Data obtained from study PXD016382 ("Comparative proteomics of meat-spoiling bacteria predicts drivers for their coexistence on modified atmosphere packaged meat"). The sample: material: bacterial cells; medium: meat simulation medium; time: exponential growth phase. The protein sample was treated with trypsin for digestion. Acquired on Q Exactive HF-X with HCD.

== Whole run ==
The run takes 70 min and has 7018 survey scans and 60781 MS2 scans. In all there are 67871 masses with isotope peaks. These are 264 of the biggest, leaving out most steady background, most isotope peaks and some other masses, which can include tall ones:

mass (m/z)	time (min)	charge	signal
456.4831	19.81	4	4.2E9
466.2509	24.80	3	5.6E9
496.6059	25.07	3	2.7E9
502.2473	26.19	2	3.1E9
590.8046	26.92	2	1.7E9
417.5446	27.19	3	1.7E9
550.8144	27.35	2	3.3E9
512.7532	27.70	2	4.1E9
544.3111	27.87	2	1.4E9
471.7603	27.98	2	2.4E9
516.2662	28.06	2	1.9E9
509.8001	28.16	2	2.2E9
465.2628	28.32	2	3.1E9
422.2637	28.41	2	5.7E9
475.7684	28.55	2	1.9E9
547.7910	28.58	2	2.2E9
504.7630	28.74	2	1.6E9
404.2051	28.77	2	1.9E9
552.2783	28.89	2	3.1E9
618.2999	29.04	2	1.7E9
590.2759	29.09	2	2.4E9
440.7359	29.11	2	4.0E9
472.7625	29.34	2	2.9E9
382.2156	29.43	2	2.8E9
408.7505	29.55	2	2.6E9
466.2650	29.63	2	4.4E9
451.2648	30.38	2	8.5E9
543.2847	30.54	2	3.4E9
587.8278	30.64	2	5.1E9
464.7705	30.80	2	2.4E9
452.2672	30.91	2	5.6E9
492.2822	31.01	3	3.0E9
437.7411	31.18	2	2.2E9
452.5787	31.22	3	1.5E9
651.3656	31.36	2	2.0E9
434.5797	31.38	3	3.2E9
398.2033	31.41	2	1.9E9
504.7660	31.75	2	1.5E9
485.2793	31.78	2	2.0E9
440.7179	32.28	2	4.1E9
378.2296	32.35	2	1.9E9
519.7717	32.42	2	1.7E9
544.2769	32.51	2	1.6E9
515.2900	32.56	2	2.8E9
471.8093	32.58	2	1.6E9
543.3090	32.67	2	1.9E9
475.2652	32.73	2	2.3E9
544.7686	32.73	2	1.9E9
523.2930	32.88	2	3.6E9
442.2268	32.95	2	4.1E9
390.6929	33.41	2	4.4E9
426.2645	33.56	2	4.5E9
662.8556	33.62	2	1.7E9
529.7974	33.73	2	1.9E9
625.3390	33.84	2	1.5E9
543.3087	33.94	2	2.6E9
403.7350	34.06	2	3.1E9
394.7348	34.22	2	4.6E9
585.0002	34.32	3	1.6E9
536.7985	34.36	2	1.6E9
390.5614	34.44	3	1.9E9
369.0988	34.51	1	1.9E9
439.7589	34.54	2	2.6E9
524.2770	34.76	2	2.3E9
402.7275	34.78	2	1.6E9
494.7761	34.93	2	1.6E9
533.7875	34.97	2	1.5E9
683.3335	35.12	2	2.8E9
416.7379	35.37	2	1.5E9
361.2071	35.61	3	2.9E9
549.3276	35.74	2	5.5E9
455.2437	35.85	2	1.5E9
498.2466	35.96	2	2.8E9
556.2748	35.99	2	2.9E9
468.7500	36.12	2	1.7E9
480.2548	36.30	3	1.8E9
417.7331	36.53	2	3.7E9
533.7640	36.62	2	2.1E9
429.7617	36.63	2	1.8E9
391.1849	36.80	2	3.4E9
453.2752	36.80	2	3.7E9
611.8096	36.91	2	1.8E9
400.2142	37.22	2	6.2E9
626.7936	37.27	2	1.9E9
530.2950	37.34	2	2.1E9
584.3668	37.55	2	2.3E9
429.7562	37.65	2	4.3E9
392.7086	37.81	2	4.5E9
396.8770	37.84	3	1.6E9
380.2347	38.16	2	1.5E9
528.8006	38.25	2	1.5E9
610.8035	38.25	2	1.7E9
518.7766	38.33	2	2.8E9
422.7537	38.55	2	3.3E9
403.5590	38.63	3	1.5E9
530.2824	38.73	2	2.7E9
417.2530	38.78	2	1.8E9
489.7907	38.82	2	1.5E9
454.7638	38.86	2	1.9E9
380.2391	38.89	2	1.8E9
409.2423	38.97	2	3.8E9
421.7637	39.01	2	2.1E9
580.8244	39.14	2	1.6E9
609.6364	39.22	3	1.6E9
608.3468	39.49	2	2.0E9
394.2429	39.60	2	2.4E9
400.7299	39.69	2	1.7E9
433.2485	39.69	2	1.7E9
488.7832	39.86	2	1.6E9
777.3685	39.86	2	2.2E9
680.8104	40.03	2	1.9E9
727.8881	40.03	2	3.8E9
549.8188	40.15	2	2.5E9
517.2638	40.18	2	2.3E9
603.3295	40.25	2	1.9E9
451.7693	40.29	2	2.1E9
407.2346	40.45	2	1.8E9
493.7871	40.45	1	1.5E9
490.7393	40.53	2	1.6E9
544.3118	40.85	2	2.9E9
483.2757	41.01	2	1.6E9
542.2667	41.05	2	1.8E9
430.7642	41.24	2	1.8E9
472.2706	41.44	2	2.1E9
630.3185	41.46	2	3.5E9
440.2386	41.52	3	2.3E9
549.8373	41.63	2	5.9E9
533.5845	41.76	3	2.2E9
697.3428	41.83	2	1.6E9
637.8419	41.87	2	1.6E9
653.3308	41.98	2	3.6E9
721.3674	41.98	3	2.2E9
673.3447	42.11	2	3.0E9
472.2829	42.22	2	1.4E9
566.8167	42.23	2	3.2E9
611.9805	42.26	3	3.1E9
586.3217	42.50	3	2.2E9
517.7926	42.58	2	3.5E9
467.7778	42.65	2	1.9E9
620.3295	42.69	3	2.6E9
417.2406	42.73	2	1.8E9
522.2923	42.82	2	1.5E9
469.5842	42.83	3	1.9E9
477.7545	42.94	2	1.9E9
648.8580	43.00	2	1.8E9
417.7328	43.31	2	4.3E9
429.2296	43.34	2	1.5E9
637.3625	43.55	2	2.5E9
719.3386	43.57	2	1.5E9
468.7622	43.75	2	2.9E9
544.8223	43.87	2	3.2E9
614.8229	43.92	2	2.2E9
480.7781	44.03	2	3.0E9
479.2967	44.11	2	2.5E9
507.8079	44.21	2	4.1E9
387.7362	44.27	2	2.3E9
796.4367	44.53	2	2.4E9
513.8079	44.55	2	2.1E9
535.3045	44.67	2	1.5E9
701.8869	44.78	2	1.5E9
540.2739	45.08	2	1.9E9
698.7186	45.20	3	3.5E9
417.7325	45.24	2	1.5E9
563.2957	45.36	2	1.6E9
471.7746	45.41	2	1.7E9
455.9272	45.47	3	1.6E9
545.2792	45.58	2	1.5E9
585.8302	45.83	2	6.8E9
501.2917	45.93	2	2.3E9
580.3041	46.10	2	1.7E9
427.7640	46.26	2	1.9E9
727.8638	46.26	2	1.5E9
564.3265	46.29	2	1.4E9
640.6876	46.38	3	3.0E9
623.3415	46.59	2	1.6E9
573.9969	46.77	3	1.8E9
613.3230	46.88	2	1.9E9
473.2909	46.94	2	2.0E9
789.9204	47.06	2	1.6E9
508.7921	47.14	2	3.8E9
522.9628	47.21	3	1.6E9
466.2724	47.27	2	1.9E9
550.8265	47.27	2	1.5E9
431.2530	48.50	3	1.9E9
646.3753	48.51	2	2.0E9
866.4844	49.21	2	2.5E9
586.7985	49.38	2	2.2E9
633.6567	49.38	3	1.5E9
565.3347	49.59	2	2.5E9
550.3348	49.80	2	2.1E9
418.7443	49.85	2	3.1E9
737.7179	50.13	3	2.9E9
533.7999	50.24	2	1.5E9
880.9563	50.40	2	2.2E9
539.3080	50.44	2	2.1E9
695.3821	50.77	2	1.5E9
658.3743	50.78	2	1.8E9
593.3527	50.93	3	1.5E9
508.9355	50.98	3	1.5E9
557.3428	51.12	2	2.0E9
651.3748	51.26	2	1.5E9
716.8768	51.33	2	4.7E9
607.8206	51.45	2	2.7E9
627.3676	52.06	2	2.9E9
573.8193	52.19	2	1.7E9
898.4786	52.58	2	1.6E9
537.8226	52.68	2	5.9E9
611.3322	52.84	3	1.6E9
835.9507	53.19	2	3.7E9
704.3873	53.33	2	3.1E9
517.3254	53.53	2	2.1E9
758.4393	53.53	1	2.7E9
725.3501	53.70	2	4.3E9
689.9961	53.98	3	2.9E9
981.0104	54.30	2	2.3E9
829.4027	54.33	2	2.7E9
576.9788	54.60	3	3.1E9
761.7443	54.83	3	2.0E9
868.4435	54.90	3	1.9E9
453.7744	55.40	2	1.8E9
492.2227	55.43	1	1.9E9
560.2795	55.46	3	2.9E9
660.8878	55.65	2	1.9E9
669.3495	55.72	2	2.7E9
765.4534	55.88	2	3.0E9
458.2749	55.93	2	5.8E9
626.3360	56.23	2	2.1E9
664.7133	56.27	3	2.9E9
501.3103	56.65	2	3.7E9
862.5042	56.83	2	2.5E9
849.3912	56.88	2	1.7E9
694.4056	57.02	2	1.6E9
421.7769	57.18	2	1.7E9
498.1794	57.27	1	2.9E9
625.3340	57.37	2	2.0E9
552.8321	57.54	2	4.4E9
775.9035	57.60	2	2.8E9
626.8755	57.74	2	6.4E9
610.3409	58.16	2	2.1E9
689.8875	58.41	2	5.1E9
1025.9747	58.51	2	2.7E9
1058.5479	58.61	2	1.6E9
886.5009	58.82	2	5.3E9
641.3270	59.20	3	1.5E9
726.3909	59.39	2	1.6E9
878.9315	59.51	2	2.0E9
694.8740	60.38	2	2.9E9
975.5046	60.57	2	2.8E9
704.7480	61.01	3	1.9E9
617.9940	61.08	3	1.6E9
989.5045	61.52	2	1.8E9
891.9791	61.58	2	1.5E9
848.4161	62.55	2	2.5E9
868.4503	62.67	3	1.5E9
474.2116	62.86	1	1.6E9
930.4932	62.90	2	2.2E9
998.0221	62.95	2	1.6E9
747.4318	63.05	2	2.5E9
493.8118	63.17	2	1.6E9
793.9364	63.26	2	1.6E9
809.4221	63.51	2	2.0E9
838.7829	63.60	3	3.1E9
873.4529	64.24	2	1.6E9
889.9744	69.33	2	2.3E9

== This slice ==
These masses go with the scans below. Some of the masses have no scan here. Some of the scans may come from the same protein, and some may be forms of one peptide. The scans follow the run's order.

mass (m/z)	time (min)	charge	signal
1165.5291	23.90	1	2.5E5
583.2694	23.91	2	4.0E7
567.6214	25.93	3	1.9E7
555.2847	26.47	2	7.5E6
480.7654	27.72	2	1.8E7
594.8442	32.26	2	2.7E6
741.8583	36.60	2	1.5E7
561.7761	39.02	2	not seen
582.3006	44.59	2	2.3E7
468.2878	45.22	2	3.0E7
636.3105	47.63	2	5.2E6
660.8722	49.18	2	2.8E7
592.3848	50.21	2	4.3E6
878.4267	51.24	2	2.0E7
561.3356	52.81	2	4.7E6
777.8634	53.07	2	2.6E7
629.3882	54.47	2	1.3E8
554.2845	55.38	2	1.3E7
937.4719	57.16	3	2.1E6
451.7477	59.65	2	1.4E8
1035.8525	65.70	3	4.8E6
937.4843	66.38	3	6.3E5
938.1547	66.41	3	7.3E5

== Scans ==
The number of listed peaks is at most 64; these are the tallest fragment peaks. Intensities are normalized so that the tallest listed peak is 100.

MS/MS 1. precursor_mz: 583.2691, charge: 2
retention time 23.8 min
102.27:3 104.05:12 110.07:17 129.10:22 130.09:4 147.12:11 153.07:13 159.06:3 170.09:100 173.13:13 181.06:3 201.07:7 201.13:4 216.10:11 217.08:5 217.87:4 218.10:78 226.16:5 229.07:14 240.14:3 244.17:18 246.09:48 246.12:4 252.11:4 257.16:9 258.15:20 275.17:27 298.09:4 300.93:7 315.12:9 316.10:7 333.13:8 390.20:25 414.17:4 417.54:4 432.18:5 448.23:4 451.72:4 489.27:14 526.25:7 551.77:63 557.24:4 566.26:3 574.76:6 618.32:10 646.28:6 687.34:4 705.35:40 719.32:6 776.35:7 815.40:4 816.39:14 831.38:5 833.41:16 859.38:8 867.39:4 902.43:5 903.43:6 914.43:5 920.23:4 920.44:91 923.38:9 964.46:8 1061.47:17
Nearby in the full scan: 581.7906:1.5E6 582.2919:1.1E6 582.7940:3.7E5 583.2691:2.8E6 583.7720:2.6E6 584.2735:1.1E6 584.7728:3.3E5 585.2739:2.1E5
Candidate: NMSQSEVDQK
Confidence in the match: 0.99
Could also be: n/a
Ion assignments:
920.44 y8
218.10 a2
246.09 b2
705.35 y6
275.17 y2
390.20 y3
129.10 y1-H2O
258.15 y2-NH3
833.41 y7
489.27 y4
816.39 y7-NH3
229.07 b2-NH3
104.05 Imm-M
216.10 int SQ
147.12 y1
618.32 y5
257.16 y2-H2O
315.12 b3-H2O
333.13 b3
526.25 y9 2+
316.10 b3-NH3
903.43 y8-NH3
217.08 int SE
902.43 y8-H2O
432.18 int SQSE
130.09 y1-NH3
815.40 y7-H2O
451.72 y8-H2O 2+
687.34 y6-H2O

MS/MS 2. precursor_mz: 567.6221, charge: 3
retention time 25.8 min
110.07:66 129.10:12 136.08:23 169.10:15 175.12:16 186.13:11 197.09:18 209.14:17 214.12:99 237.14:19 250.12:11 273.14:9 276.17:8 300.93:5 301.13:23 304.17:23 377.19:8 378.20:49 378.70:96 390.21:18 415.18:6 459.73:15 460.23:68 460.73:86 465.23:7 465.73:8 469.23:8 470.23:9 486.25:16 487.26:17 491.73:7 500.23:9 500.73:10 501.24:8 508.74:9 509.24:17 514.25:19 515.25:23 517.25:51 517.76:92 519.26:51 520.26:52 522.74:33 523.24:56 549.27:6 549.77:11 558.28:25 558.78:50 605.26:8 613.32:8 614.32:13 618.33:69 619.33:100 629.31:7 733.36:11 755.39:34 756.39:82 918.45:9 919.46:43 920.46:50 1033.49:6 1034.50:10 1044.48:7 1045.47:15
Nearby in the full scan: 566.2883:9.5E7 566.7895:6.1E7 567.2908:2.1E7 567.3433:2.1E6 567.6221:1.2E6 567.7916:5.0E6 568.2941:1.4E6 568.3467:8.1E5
Candidate: HVQSETATIKDADER via the M+1 peak
Confidence in the match: 0.60
Could also be: n/a
Ion assignments:
110.07 Imm-H
304.17 y2
237.14 b2
209.14 a2
175.12 y1
733.36 y6
605.26 y5
377.19 b7 2+

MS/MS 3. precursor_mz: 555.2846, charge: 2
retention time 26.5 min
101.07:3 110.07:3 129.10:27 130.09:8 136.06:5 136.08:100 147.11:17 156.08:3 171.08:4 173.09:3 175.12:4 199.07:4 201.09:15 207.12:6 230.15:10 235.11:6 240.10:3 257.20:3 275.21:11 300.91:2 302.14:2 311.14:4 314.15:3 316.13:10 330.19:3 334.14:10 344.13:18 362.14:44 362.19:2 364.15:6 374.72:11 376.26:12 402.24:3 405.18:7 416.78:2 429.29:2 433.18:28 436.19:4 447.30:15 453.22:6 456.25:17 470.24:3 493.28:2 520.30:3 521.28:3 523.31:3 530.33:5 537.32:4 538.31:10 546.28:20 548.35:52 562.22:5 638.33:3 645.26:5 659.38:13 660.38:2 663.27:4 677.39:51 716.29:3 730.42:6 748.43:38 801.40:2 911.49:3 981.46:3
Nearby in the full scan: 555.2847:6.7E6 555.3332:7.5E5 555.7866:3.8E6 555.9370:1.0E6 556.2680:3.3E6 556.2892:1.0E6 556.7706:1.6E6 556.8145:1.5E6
Candidate: [-17.0265]-QSYAETATKK
Confidence in the match: 0.99
Could also be: n/a
Ion assignments:
136.08 Imm-Y
548.35 y5
677.39 y6
362.14 b3
748.43 y7
433.18 b4
129.10 y1-H2O
546.28 p-H2O 2+
344.13 b3-H2O
147.11 y1
456.25 y8 2+
447.30 y4
201.09 int AE
659.38 y6-H2O
376.26 y3
374.72 y7 2+
275.21 y2
230.15 int TK
334.14 a3
130.09 y1-NH3
405.18 a4
207.12 int YA-CO
730.42 y7-H2O
364.15 int YAE
235.11 int YA
562.22 b5
645.26 b6-H2O
530.33 y5-H2O
171.08 a2
199.07 b2
663.27 b6
173.09 int TA
402.24 int TATK
911.49 y8
716.29 b7-H2O
330.19 y6-H2O 2+
257.20 y2-H2O
101.07 Imm-Q
429.29 y4-H2O
302.14 int AET

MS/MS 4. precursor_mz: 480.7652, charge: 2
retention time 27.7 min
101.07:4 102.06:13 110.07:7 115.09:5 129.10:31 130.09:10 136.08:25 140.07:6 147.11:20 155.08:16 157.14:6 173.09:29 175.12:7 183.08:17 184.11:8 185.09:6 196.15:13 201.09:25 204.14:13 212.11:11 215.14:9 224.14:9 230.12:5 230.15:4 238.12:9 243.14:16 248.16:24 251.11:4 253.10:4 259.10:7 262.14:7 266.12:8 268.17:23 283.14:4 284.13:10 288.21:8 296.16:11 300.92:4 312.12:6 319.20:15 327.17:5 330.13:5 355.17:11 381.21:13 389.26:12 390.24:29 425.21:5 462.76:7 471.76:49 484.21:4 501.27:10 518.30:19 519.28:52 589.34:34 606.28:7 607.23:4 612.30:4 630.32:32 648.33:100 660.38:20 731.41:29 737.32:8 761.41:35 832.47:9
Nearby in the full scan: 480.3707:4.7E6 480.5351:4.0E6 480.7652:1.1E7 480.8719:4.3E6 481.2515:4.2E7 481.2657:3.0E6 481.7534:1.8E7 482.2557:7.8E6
Candidate: QTAAAETLR
Confidence in the match: 0.99
Could also be: n/a
Ion assignments:
471.76 p-H2O 2+
589.34 y5
731.41 y7
660.38 y6
518.30 y4
102.06 Imm-E
389.26 y3
355.17 b4-NH3
212.11 b2-H2O
501.27 y4-NH3
284.13 b3-NH3
832.47 y8
288.21 y2
175.12 y1
230.12 b2
283.14 b3-H2O
101.07 a1
Probably co-isolated: EAIEEAATK/2 at m/z 481.25, with y1 147.11, b2 201.09, y2 248.16, y3 319.20, y4 390.24, y5 519.28, y6 648.33, y7 761.41

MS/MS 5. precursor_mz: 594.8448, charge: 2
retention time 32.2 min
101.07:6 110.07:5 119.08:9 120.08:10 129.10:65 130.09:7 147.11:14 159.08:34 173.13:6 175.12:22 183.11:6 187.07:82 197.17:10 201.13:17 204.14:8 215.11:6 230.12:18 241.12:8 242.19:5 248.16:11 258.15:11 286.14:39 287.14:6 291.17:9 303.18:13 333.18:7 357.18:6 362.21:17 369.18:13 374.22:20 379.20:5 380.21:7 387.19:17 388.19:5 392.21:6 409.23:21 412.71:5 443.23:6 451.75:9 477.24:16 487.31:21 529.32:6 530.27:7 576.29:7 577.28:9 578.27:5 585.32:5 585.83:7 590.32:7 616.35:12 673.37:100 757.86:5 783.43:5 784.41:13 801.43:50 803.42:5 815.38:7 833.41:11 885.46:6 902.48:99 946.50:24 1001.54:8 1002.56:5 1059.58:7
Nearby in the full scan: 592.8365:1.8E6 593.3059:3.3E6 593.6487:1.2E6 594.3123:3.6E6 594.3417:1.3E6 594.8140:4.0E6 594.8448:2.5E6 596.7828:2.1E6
Candidate: KGAKVDLGSQ[+0.9840]GK
Confidence in the match: 0.50
Could also be: KGAKVDLGSQGK via the M+1 peak, probability 0.10
The extra dalton could be deamidation or an isotope peak.
Ion assignments for the leading candidate:
129.10 y1-H2O
477.24 y5
147.11 y1
204.14 y2
333.18 y3
590.32 y6
130.09 y1-NH3

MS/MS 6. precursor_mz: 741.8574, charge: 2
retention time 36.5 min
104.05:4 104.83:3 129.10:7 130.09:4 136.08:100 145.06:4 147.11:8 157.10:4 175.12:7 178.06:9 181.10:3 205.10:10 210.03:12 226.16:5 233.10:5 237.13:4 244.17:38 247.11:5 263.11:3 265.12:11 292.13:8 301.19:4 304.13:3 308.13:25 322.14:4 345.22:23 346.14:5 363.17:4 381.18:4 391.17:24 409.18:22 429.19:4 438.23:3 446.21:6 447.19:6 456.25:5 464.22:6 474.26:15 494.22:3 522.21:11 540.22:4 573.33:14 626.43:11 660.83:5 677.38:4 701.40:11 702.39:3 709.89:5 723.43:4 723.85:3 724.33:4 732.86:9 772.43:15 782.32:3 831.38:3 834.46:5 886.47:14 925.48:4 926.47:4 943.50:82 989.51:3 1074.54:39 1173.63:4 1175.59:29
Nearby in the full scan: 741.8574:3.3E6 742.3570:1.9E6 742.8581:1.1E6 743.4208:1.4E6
Candidate: SGYTMGNAQVETPK
Confidence in the match: 0.99
Could also be: n/a
Ion assignments:
136.08 Imm-Y
943.50 y9
1074.54 y10
244.17 y2
1175.59 y11
308.13 b3
391.17 b4-H2O
345.22 y3
409.18 b4
772.43 y7
474.26 y4
886.47 y8
573.33 y5
522.21 b5-H2O
701.40 y6
265.12 int YT
205.10 int TM-CO
732.86 p-H2O 2+
147.11 y1
129.10 y1-H2O
456.25 y4-H2O
247.11 int YT-H2O
226.16 y2-H2O
233.10 int TM
660.83 y12-H2O 2+
381.18 a4
322.14 int GYT
237.13 int YT-CO
540.22 b5
926.47 y9-NH3
130.09 y1-NH3
925.48 y9-H2O
104.05 Imm-M
145.06 b2
304.13 int GYT-H2O
782.32 b8

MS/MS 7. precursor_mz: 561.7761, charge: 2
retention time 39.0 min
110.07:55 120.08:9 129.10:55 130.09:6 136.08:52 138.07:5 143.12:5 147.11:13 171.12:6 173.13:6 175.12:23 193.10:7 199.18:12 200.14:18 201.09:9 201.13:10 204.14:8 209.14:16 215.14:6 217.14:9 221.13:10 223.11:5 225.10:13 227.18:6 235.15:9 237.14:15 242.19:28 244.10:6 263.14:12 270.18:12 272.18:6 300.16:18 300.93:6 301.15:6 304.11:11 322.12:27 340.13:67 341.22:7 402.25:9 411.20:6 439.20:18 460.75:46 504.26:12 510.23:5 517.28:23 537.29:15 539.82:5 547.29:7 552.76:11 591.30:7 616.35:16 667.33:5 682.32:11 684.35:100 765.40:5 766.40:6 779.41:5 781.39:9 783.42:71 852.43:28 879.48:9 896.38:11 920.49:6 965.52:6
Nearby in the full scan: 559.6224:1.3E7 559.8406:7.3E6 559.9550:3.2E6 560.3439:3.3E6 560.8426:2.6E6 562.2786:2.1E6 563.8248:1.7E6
Candidate: DSHVFNTFR
Confidence in the match: 0.99
Could also be: n/a
Ion assignments:
684.35 y5
783.42 y6
340.13 b3
110.07 Imm-H
460.75 y7 2+
322.12 b3-H2O
175.12 y1
439.20 b4
209.14 int HV-CO
537.29 y4
237.14 int HV
225.10 int SH
504.26 y8 2+
120.08 Imm-F
411.20 a4
920.49 y7
766.40 y6-NH3
667.33 y5-NH3

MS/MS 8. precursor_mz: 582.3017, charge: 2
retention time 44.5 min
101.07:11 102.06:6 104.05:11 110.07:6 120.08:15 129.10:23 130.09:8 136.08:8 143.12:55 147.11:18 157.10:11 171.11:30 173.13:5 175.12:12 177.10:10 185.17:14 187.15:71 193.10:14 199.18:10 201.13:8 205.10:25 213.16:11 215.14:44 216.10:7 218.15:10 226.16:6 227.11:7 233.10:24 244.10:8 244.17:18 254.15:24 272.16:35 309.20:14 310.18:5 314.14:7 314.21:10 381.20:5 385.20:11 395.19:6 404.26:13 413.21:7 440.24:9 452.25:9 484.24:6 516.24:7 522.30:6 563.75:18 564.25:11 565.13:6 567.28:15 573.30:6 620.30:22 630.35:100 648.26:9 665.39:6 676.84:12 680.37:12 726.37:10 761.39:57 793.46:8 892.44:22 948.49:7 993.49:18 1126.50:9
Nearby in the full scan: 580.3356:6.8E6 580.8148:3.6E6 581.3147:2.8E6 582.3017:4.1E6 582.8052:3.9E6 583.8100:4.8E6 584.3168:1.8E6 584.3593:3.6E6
Candidate: GLTMMPESVAK
Confidence in the match: 0.99
Could also be: n/a
Ion assignments:
630.35 y6
187.15 int LT-CO
761.39 y7
143.12 a2
215.14 int LT
272.16 b3
171.11 b2
205.10 int TM-CO
254.15 b3-H2O
233.10 int TM
129.10 y1-H2O
892.44 y8
147.11 y1
993.49 y9
244.17 a3
404.26 y4
385.20 b4-H2O
104.05 Imm-M
218.15 y2
130.09 y1-NH3
201.13 y2-NH3
314.14 int PES
227.11 int PE
516.24 b5-H2O
413.21 int PESV
573.30 p-H2O 2+
484.24 int PESVA
102.06 Imm-E
381.20 y7 2+

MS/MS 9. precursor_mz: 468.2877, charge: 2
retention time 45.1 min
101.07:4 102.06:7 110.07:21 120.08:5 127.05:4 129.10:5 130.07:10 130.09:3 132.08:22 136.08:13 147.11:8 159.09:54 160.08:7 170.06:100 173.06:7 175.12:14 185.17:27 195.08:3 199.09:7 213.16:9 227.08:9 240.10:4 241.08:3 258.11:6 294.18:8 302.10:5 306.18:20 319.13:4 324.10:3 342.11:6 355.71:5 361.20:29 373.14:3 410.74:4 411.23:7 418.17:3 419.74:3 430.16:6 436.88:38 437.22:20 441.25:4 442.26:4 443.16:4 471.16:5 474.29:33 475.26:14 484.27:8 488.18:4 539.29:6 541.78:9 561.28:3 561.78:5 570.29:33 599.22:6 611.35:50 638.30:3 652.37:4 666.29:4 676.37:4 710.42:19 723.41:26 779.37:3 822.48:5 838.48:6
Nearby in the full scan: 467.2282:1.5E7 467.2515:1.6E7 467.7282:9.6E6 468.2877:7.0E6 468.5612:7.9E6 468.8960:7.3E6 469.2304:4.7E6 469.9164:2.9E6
Candidate: IVALTGSFK
Confidence in the match: 0.90
Could also be: n/a
Ion assignments:
185.17 a2
723.41 y7
213.16 b2
147.11 y1
294.18 y2
539.29 y5
129.10 y1-H2O
822.48 y8
120.08 Imm-F
652.37 y6
130.09 y1-NH3

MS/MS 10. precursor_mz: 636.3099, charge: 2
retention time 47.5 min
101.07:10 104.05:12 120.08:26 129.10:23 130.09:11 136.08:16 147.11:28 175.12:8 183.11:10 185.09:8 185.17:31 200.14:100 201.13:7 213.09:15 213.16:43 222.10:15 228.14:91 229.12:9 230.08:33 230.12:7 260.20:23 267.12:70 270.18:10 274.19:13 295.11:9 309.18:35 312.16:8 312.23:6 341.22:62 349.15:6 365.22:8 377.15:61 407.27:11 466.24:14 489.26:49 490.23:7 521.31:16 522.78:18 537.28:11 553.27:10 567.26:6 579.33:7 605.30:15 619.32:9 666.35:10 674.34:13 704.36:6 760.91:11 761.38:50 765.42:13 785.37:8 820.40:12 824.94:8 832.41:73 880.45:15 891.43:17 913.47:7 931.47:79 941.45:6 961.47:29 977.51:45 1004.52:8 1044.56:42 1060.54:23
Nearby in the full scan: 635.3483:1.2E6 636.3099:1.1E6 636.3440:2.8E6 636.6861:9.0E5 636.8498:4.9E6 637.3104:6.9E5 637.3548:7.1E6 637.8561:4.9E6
Candidate: MYPDVLNYEK
Confidence in the match: 0.99
Could also be: n/a
Ion assignments:
267.12 a2
489.26 y8 2+
977.51 y8
147.11 y1
129.10 y1-H2O
136.08 Imm-Y
880.45 y7
765.42 y6
104.05 Imm-M
130.09 y1-NH3
666.35 y5
553.27 y4
295.11 b2

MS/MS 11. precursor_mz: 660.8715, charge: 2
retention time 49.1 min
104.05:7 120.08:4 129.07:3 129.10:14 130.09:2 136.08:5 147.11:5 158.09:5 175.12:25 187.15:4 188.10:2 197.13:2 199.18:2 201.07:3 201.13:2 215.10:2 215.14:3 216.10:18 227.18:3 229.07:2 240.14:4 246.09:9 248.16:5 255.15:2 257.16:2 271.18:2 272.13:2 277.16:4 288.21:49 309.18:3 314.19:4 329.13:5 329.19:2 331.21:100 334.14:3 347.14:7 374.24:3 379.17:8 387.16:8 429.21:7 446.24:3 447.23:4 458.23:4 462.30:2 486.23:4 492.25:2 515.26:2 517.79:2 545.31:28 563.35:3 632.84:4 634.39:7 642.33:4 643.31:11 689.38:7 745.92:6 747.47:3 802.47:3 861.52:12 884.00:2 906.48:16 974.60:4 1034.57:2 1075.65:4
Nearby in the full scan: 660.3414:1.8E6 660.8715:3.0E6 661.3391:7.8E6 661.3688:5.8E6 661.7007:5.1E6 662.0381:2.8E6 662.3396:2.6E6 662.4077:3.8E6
Candidate: MNTINLATTITK
Confidence in the match: 0.99
Could also be: n/a
Ion assignments:
129.10 y1-H2O
861.52 y8
246.09 b2
104.05 Imm-M
347.14 b3
634.39 y6
248.16 y2
147.11 y1
329.13 b3-H2O
974.60 y9
1075.65 y10
374.24 y7 2+
563.35 y5
309.18 y6-NH3 2+
747.47 y7
229.07 b2-NH3
130.09 y1-NH3
462.30 y4
Probably co-isolated: TNYLILTEKPSAAANFTK/3 at m/z 661.37, with b2 216.10, b3 379.17, b4 492.25, y9 906.48, y10 1034.57

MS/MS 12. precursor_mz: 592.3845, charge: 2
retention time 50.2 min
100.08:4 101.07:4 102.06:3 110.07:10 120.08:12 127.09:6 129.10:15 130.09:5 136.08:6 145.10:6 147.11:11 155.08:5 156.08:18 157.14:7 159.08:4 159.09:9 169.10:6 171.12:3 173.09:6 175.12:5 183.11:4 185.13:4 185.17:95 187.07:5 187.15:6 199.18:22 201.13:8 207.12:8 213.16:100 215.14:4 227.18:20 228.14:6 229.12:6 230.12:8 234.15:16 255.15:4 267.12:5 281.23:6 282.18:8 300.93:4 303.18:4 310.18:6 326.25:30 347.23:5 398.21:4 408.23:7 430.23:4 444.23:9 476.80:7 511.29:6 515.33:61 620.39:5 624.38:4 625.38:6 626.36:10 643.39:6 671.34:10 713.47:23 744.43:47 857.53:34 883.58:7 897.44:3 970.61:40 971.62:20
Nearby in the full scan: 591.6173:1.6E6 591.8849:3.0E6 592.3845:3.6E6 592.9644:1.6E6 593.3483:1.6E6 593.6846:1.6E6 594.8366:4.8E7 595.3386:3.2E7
Candidate: VLLLTQPAISK via the M+1 peak
Confidence in the match: 0.99
Could also be: n/a
Ion assignments:
213.16 b2
185.17 a2
515.33 y5
744.43 y7
970.61 y9
857.53 y8
326.25 b3
199.18 int LL-CO
227.18 int LL
234.15 y2
129.10 y1-H2O
147.11 y1
626.36 y6-NH3
282.18 int PAI
230.12 int TQ
201.13 int IS
476.80 y9-H2O 2+
157.14 int AI-CO
643.39 y6
625.38 y6-H2O
169.10 int PA
187.15 int LT-CO
130.09 y1-NH3
347.23 y3
215.14 int LT
183.11 int IS-H2O
398.21 int TQPA
101.07 Imm-Q
185.13 int AI

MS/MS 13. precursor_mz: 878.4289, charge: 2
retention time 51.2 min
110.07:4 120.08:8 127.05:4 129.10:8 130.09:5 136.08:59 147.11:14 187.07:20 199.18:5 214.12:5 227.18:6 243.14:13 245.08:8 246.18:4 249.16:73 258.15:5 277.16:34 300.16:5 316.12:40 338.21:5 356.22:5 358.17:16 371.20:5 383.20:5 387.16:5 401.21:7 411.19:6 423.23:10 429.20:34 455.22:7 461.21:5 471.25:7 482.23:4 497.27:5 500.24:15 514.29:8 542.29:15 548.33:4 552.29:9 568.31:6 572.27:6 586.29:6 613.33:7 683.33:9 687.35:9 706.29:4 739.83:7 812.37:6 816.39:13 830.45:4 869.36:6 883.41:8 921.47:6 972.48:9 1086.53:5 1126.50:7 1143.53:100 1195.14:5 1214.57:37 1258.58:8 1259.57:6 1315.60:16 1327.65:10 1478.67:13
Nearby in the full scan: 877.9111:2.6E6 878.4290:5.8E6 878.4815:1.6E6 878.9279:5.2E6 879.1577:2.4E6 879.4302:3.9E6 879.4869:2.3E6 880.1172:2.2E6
Candidate: ADELLAPYAEMNYQK
Confidence in the match: 0.99
Could also be: n/a
Ion assignments:
1143.53 y9
136.08 Imm-Y
316.12 b3
1214.57 y10
429.20 b4
187.07 b2
358.17 int DEL
542.29 b5
147.11 y1
243.14 int EL
1327.65 y11
683.33 y5
552.29 y4
245.08 int DE
129.10 y1-H2O
883.41 y7
514.29 a5
401.21 a4
471.25 int DELL
613.33 b6
1126.50 y9-NH3
572.27 y9 2+
411.19 b4-H2O
812.37 y6
227.18 int LL
461.21 int PYAE
338.21 int ELL-H2O
258.15 y2-NH3
130.09 y1-NH3
199.18 int LL-CO
356.22 int ELL
706.29 int PYAEMN

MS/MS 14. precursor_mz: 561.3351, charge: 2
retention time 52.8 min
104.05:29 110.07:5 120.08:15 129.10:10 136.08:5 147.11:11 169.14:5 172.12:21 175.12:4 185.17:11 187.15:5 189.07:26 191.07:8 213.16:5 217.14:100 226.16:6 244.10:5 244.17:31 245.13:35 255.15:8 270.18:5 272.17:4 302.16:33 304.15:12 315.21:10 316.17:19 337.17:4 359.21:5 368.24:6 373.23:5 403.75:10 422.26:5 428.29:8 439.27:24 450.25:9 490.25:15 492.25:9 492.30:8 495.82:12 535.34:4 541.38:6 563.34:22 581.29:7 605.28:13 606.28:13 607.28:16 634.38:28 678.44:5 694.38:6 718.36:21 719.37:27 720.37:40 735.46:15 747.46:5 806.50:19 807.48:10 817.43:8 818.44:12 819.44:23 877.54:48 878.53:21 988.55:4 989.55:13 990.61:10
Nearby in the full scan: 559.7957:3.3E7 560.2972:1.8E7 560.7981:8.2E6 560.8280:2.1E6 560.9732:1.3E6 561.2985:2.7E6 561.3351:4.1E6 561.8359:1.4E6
Candidate: no peptide assigned

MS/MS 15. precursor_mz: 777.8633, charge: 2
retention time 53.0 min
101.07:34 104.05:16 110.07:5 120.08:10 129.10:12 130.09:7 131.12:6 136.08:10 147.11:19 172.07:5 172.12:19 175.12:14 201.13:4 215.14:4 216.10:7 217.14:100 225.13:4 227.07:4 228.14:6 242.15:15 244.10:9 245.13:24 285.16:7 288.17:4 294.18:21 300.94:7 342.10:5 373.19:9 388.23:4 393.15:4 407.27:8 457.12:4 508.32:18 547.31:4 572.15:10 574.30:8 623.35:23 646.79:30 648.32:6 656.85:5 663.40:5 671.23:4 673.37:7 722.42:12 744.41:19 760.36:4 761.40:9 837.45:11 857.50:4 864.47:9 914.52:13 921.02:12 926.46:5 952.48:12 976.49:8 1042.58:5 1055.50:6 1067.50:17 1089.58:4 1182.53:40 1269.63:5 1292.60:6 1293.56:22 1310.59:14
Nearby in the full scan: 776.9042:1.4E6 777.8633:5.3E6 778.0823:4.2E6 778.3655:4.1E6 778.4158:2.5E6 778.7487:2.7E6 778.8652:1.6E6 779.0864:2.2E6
Candidate: MLQDDDDVDTLFK
Confidence in the match: 0.99
Could also be: n/a
Ion assignments:
217.14 a2
1182.53 y10
101.07 Imm-Q
646.79 y11-H2O 2+
245.13 b2
623.35 y5
1293.56 y11-NH3
294.18 y2
147.11 y1
508.32 y4
1067.50 y9
104.05 Imm-M
242.15 int LQ
1310.59 y11
722.42 y6
129.10 y1-H2O
952.48 y8
837.45 y7
120.08 Imm-F
373.19 b3
244.10 int QD
407.27 y3
130.09 y1-NH3
216.10 int QD-CO
215.14 int TL

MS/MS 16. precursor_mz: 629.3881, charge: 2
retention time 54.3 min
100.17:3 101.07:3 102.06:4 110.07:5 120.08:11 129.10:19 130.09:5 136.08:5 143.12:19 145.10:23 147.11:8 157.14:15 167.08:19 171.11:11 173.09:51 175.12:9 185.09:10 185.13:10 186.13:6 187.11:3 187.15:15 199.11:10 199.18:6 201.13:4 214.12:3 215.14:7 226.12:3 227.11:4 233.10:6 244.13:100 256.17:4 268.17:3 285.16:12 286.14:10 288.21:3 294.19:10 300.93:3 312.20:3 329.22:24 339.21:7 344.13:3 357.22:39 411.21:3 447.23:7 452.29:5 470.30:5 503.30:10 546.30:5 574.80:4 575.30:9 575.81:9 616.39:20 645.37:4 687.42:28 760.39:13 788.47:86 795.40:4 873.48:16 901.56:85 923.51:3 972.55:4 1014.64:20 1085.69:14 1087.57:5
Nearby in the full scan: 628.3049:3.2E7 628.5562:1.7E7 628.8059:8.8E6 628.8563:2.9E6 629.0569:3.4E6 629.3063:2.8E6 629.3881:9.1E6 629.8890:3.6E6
Candidate: TAAIITAINTIR
Confidence in the match: 0.99
Could also be: n/a
Ion assignments:
244.13 b3
788.47 y7
901.56 y8
173.09 b2
357.22 b4
687.42 y6
329.22 a4
145.10 a2
616.39 y5
1014.64 y9
187.15 int IT-CO
157.14 int AI-CO
1085.69 y10
503.30 y4
185.13 int AI
175.12 y1
215.14 int IT
339.21 b4-H2O
470.30 b5
452.29 b5-H2O
256.17 int AAI
226.12 b3-H2O
288.21 y2
Probably co-isolated: GINVLDVVNADK/2 at m/z 628.85, with y1 147.11, b2 171.11, b3 285.16, y4 447.23, y5 546.30, y6 645.37, y7 760.39, y8 873.48, y9 972.55

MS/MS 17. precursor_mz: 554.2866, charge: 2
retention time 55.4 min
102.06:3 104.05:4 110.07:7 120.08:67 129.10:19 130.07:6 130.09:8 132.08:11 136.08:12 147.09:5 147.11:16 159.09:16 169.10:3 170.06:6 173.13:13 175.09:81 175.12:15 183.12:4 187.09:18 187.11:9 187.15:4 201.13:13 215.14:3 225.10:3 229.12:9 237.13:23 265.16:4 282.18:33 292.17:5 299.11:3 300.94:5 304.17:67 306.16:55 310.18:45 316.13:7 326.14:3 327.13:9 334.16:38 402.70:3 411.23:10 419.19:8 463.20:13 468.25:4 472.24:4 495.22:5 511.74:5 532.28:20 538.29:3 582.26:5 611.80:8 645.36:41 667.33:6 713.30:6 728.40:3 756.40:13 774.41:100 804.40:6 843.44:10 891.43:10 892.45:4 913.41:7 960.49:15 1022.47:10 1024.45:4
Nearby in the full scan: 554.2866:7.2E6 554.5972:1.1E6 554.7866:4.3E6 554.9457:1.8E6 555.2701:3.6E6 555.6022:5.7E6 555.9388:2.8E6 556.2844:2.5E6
Candidate: FWEILDER
Confidence in the match: 0.99
Could also be: n/a
Ion assignments:
774.41 y6
304.17 y2
120.08 Imm-F
306.16 a2
645.36 y5
334.16 b2
532.28 y4
159.09 Imm-W
175.12 y1
960.49 y7
201.13 int LD-CO
756.40 y6-H2O
463.20 b3
229.12 int LD
419.19 y3
316.13 int WE
804.40 b6
472.24 y7-NH3 2+
102.06 Imm-E

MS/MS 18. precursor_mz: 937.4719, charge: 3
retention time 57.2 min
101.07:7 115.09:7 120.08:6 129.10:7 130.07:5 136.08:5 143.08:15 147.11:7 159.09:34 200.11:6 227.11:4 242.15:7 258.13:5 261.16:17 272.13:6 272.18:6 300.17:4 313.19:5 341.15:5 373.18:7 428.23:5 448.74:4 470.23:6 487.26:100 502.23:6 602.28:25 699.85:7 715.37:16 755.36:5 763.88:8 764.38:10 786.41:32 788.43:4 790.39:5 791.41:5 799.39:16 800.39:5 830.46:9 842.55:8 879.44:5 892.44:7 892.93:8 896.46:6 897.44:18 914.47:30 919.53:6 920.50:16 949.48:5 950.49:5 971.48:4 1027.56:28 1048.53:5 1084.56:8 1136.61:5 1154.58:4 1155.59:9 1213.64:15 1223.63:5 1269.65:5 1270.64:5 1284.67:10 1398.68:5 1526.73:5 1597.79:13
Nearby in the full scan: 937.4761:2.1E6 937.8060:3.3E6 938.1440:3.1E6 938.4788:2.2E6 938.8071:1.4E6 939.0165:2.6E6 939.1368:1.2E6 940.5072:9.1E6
Candidate: AAETFQSVHIANEQAWLQAIDPENK
Confidence in the match: 0.99
Could also be: n/a
Ion assignments:
487.26 y4
159.09 Imm-W
786.41 y7
914.47 y8
1027.56 y9
602.28 y5
897.44 y8-NH3
261.16 y2
799.39 b15 2+
715.37 y6
143.08 b2
1213.64 y10
1597.79 b15
1284.67 y11
764.38 b14 2+ isotope
1155.59 b11
892.93 b16 2+ isotope
1084.56 b10
763.88 b14 2+
115.09 a2
101.07 Imm-Q
129.10 y1-H2O
699.85 b13 2+
892.44 b16 2+
242.15 int LQ
373.18 b4
147.11 y1
272.13 b3
200.11 int QA
272.18 int WL-CO
896.46 y8-H2O
470.23 y4-NH3
120.08 Imm-F
502.23 b5-H2O
258.13 int AW
1270.64 b12 isotope
790.39 b15-H2O 2+
1398.68 b13
755.36 b14-NH3 2+
1526.73 b14
313.19 int LQA
341.15 int PEN
1048.53 b19 2+
1269.65 b12
300.17 int WL
448.74 y8-H2O 2+
971.48 b9
227.11 int PE

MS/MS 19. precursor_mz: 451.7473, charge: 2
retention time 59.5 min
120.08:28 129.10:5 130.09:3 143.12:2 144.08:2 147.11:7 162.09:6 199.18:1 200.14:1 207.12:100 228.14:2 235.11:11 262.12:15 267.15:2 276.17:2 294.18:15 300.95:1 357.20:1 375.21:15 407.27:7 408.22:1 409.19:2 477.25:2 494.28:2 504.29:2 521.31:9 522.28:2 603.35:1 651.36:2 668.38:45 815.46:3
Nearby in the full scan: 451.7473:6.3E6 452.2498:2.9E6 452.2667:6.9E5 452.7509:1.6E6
Candidate: SFFNLFK
Confidence in the match: 0.99
Could also be: n/a
Ion assignments:
207.12 a2
668.38 y5
120.08 Imm-F
262.12 int FN
294.18 y2
375.21 int FNL
235.11 b2
521.31 y4
147.11 y1
407.27 y3
129.10 y1-H2O
815.46 y6
130.09 y1-NH3
504.29 y4-NH3
276.17 y2-H2O
409.19 int FFN
228.14 int NL
651.36 y5-NH3
200.14 int NL-CO

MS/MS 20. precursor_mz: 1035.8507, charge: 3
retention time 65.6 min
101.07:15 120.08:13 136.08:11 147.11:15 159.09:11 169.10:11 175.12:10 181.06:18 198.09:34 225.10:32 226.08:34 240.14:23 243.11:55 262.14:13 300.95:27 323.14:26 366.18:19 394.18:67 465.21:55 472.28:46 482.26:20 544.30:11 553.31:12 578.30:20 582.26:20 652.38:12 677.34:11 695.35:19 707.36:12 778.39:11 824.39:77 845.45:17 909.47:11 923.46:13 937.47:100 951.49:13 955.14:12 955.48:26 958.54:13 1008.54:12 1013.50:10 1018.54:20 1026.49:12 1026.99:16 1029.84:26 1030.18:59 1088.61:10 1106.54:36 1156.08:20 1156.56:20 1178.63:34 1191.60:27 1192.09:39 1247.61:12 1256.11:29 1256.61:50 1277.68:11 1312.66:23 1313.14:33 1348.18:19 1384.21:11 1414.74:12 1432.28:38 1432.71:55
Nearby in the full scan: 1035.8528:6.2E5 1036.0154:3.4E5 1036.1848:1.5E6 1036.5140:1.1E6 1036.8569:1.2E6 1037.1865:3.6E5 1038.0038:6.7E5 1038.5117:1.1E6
Candidate: QNPAALEAVWDFAYDHVGYLGTNTPIDK
Confidence in the match: 0.99
Could also be: n/a
Ion assignments:
394.18 b4-NH3
1030.18 p-NH3 3+
243.11 b2
465.21 b5-NH3
1256.61 y22 2+ isotope
472.28 y4
1106.54 y19 2+
226.08 b2-NH3
1178.63 y11
225.10 b2-H2O
1256.11 y22 2+
1191.60 y21 2+
323.14 b3-NH3
1029.84 p-H2O 3+
955.48 y26 3+ isotope
240.14 int PAA
1312.66 y23 2+
578.30 b6-NH3
1156.08 y20 2+
1348.18 y24 2+
845.45 y8
147.11 y1
101.07 a1
958.54 y9
262.14 y2
120.08 Imm-F
1414.74 y13
553.31 int PAALEA
1247.61 y22-NH3 2+
955.14 y26 3+
169.10 int PA
136.08 Imm-Y
1277.68 y12
159.09 Imm-W
778.39 b8-NH3
1013.50 y18 2+

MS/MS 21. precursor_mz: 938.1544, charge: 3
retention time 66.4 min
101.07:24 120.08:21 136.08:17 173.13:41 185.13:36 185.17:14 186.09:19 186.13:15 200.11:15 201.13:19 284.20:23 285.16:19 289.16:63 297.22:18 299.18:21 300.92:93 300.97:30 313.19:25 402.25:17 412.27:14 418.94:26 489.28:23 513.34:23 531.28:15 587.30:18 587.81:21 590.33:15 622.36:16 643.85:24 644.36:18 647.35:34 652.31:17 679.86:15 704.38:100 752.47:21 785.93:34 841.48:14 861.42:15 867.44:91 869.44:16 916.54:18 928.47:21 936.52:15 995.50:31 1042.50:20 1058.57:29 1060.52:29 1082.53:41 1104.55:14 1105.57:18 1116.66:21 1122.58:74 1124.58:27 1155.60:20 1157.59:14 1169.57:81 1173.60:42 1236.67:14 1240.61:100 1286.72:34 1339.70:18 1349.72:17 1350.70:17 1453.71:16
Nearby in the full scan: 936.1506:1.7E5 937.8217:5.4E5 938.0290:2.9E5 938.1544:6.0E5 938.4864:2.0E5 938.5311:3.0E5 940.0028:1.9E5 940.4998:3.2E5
Candidate: SIGTATAQMAQIIANVASSQYGGTSINR via the M+2 peak
Confidence in the match: 0.98
Could also be: n/a
Ion assignments:
1240.61 y12
704.38 y7
867.44 y8
1169.57 y11
289.16 y2
1173.60 b12
173.13 a2
1082.53 y10
185.13 int IA
647.35 y6
995.50 y9
1060.52 b11
313.19 int AQI
101.07 Imm-Q
489.28 y4
299.18 int IAN
1155.60 b12-H2O
1042.50 b11-H2O
201.13 b2
186.09 int AN
285.16 int ANV
1339.70 b14-H2O
136.08 Imm-Y
402.25 y3
1453.71 y14
200.11 int AQ
590.33 y5
861.42 b9
531.28 b6

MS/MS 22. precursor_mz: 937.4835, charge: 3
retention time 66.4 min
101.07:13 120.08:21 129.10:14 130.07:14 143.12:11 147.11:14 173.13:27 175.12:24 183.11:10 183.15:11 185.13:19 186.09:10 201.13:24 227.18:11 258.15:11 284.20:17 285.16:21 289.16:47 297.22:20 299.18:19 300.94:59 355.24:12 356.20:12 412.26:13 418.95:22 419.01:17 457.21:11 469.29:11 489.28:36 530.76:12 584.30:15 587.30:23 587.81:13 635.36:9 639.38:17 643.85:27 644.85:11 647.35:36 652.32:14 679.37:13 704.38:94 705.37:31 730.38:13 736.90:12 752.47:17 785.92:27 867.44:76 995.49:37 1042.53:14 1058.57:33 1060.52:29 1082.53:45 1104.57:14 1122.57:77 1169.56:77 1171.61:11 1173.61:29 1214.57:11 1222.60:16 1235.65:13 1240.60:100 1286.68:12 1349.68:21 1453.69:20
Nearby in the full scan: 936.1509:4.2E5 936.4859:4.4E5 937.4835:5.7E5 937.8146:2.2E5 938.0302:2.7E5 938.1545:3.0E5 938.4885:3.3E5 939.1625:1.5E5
Candidate: SIGTATAQMAQIIANVASSQYGGTSINR
Confidence in the match: 0.99
Could also be: n/a
Ion assignments:
1240.60 y12
704.38 y7
1169.56 y11
867.44 y8
289.16 y2
1082.53 y10
995.49 y9
489.28 y4
647.35 y6
1173.61 b12
1060.52 b11
173.13 a2
201.13 b2
175.12 y1
285.16 int ANV
1453.69 y14
299.18 int IAN
185.13 int IA
1222.60 y12-H2O
584.30 b7-H2O
1042.53 b11-H2O
101.07 Imm-Q
730.38 b8
1286.68 b13
356.20 int ANVA
355.24 int QII
258.15 b3
227.18 int II
186.09 int AN
183.11 b2-H2O

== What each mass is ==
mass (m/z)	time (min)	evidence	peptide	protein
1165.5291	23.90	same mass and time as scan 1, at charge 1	NMSQSEVDQK	nrdD
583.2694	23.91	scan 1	NMSQSEVDQK	nrdD
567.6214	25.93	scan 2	HVQSETATIKDADER via the M+1 peak (uncertain)	GTP-binding protein (A0A9Q3XT11), if the peptide is right
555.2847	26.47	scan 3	[-17.0265]-QSYAETATKK	nrdD
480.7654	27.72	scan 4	QTAAAETLR	GTP-binding protein (A0A9Q3XT11)
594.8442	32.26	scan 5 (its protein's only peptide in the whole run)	KGAKVDLGSQ[+0.9840]GK (uncertain)	Phage tail tape measure protein (A0A291BW48), if the peptide is right (rests on one peptide)
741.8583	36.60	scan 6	SGYTMGNAQVETPK	nrdD
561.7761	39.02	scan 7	DSHVFNTFR	nrdD
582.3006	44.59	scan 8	GLTMMPESVAK	nrdD
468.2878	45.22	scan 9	IVALTGSFK	nrdD
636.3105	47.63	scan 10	MYPDVLNYEK	nrdD
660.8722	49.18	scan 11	MNTINLATTITK	nrdD
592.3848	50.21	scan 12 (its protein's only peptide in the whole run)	VLLLTQPAISK via the M+1 peak	LysR family transcriptional regulator (A0AB35FZL3) (rests on one peptide)
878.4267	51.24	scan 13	ADELLAPYAEMNYQK	nrdD
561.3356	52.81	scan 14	unknown	-
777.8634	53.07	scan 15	MLQDDDDVDTLFK	nrdD
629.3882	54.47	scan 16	TAAIITAINTIR	GTP-binding protein (A0A9Q3XT11)
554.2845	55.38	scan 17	FWEILDER	nrdD
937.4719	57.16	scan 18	AAETFQSVHIANEQAWLQAIDPENK	nrdD
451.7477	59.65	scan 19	SFFNLFK	GTP-binding protein (A0A9Q3XT11)
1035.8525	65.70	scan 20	QNPAALEAVWDFAYDHVGYLGTNTPIDK	nrdD
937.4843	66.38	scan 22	SIGTATAQMAQIIANVASSQYGGTSINR	nrdD
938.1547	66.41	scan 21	SIGTATAQMAQIIANVASSQYGGTSINR via the M+2 peak	nrdD

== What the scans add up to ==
- Scans 1, 3, 6, 7, 8, 9, 10, 11, 13, 15, 17, 18, 20, 21 and 22: 14 peptides of Anaerobic ribonucleoside-triphosphate reductase (nrdD, A0ABS7V311). These scans cover residues 1-12, 75-99, 118-126, 138-148, 182-238, 253-262, 358-376, 424-431, 466-478, 612-639 and 701-710 of its 713 residues.
- Scans 4, 16 and 19: 3 peptides of GTP-binding protein (C122C_1043, A0A9Q3XT11). These scans cover residues 2-8, 54-62 and 94-105 of its 133 residues. Scan 2 may belong here too.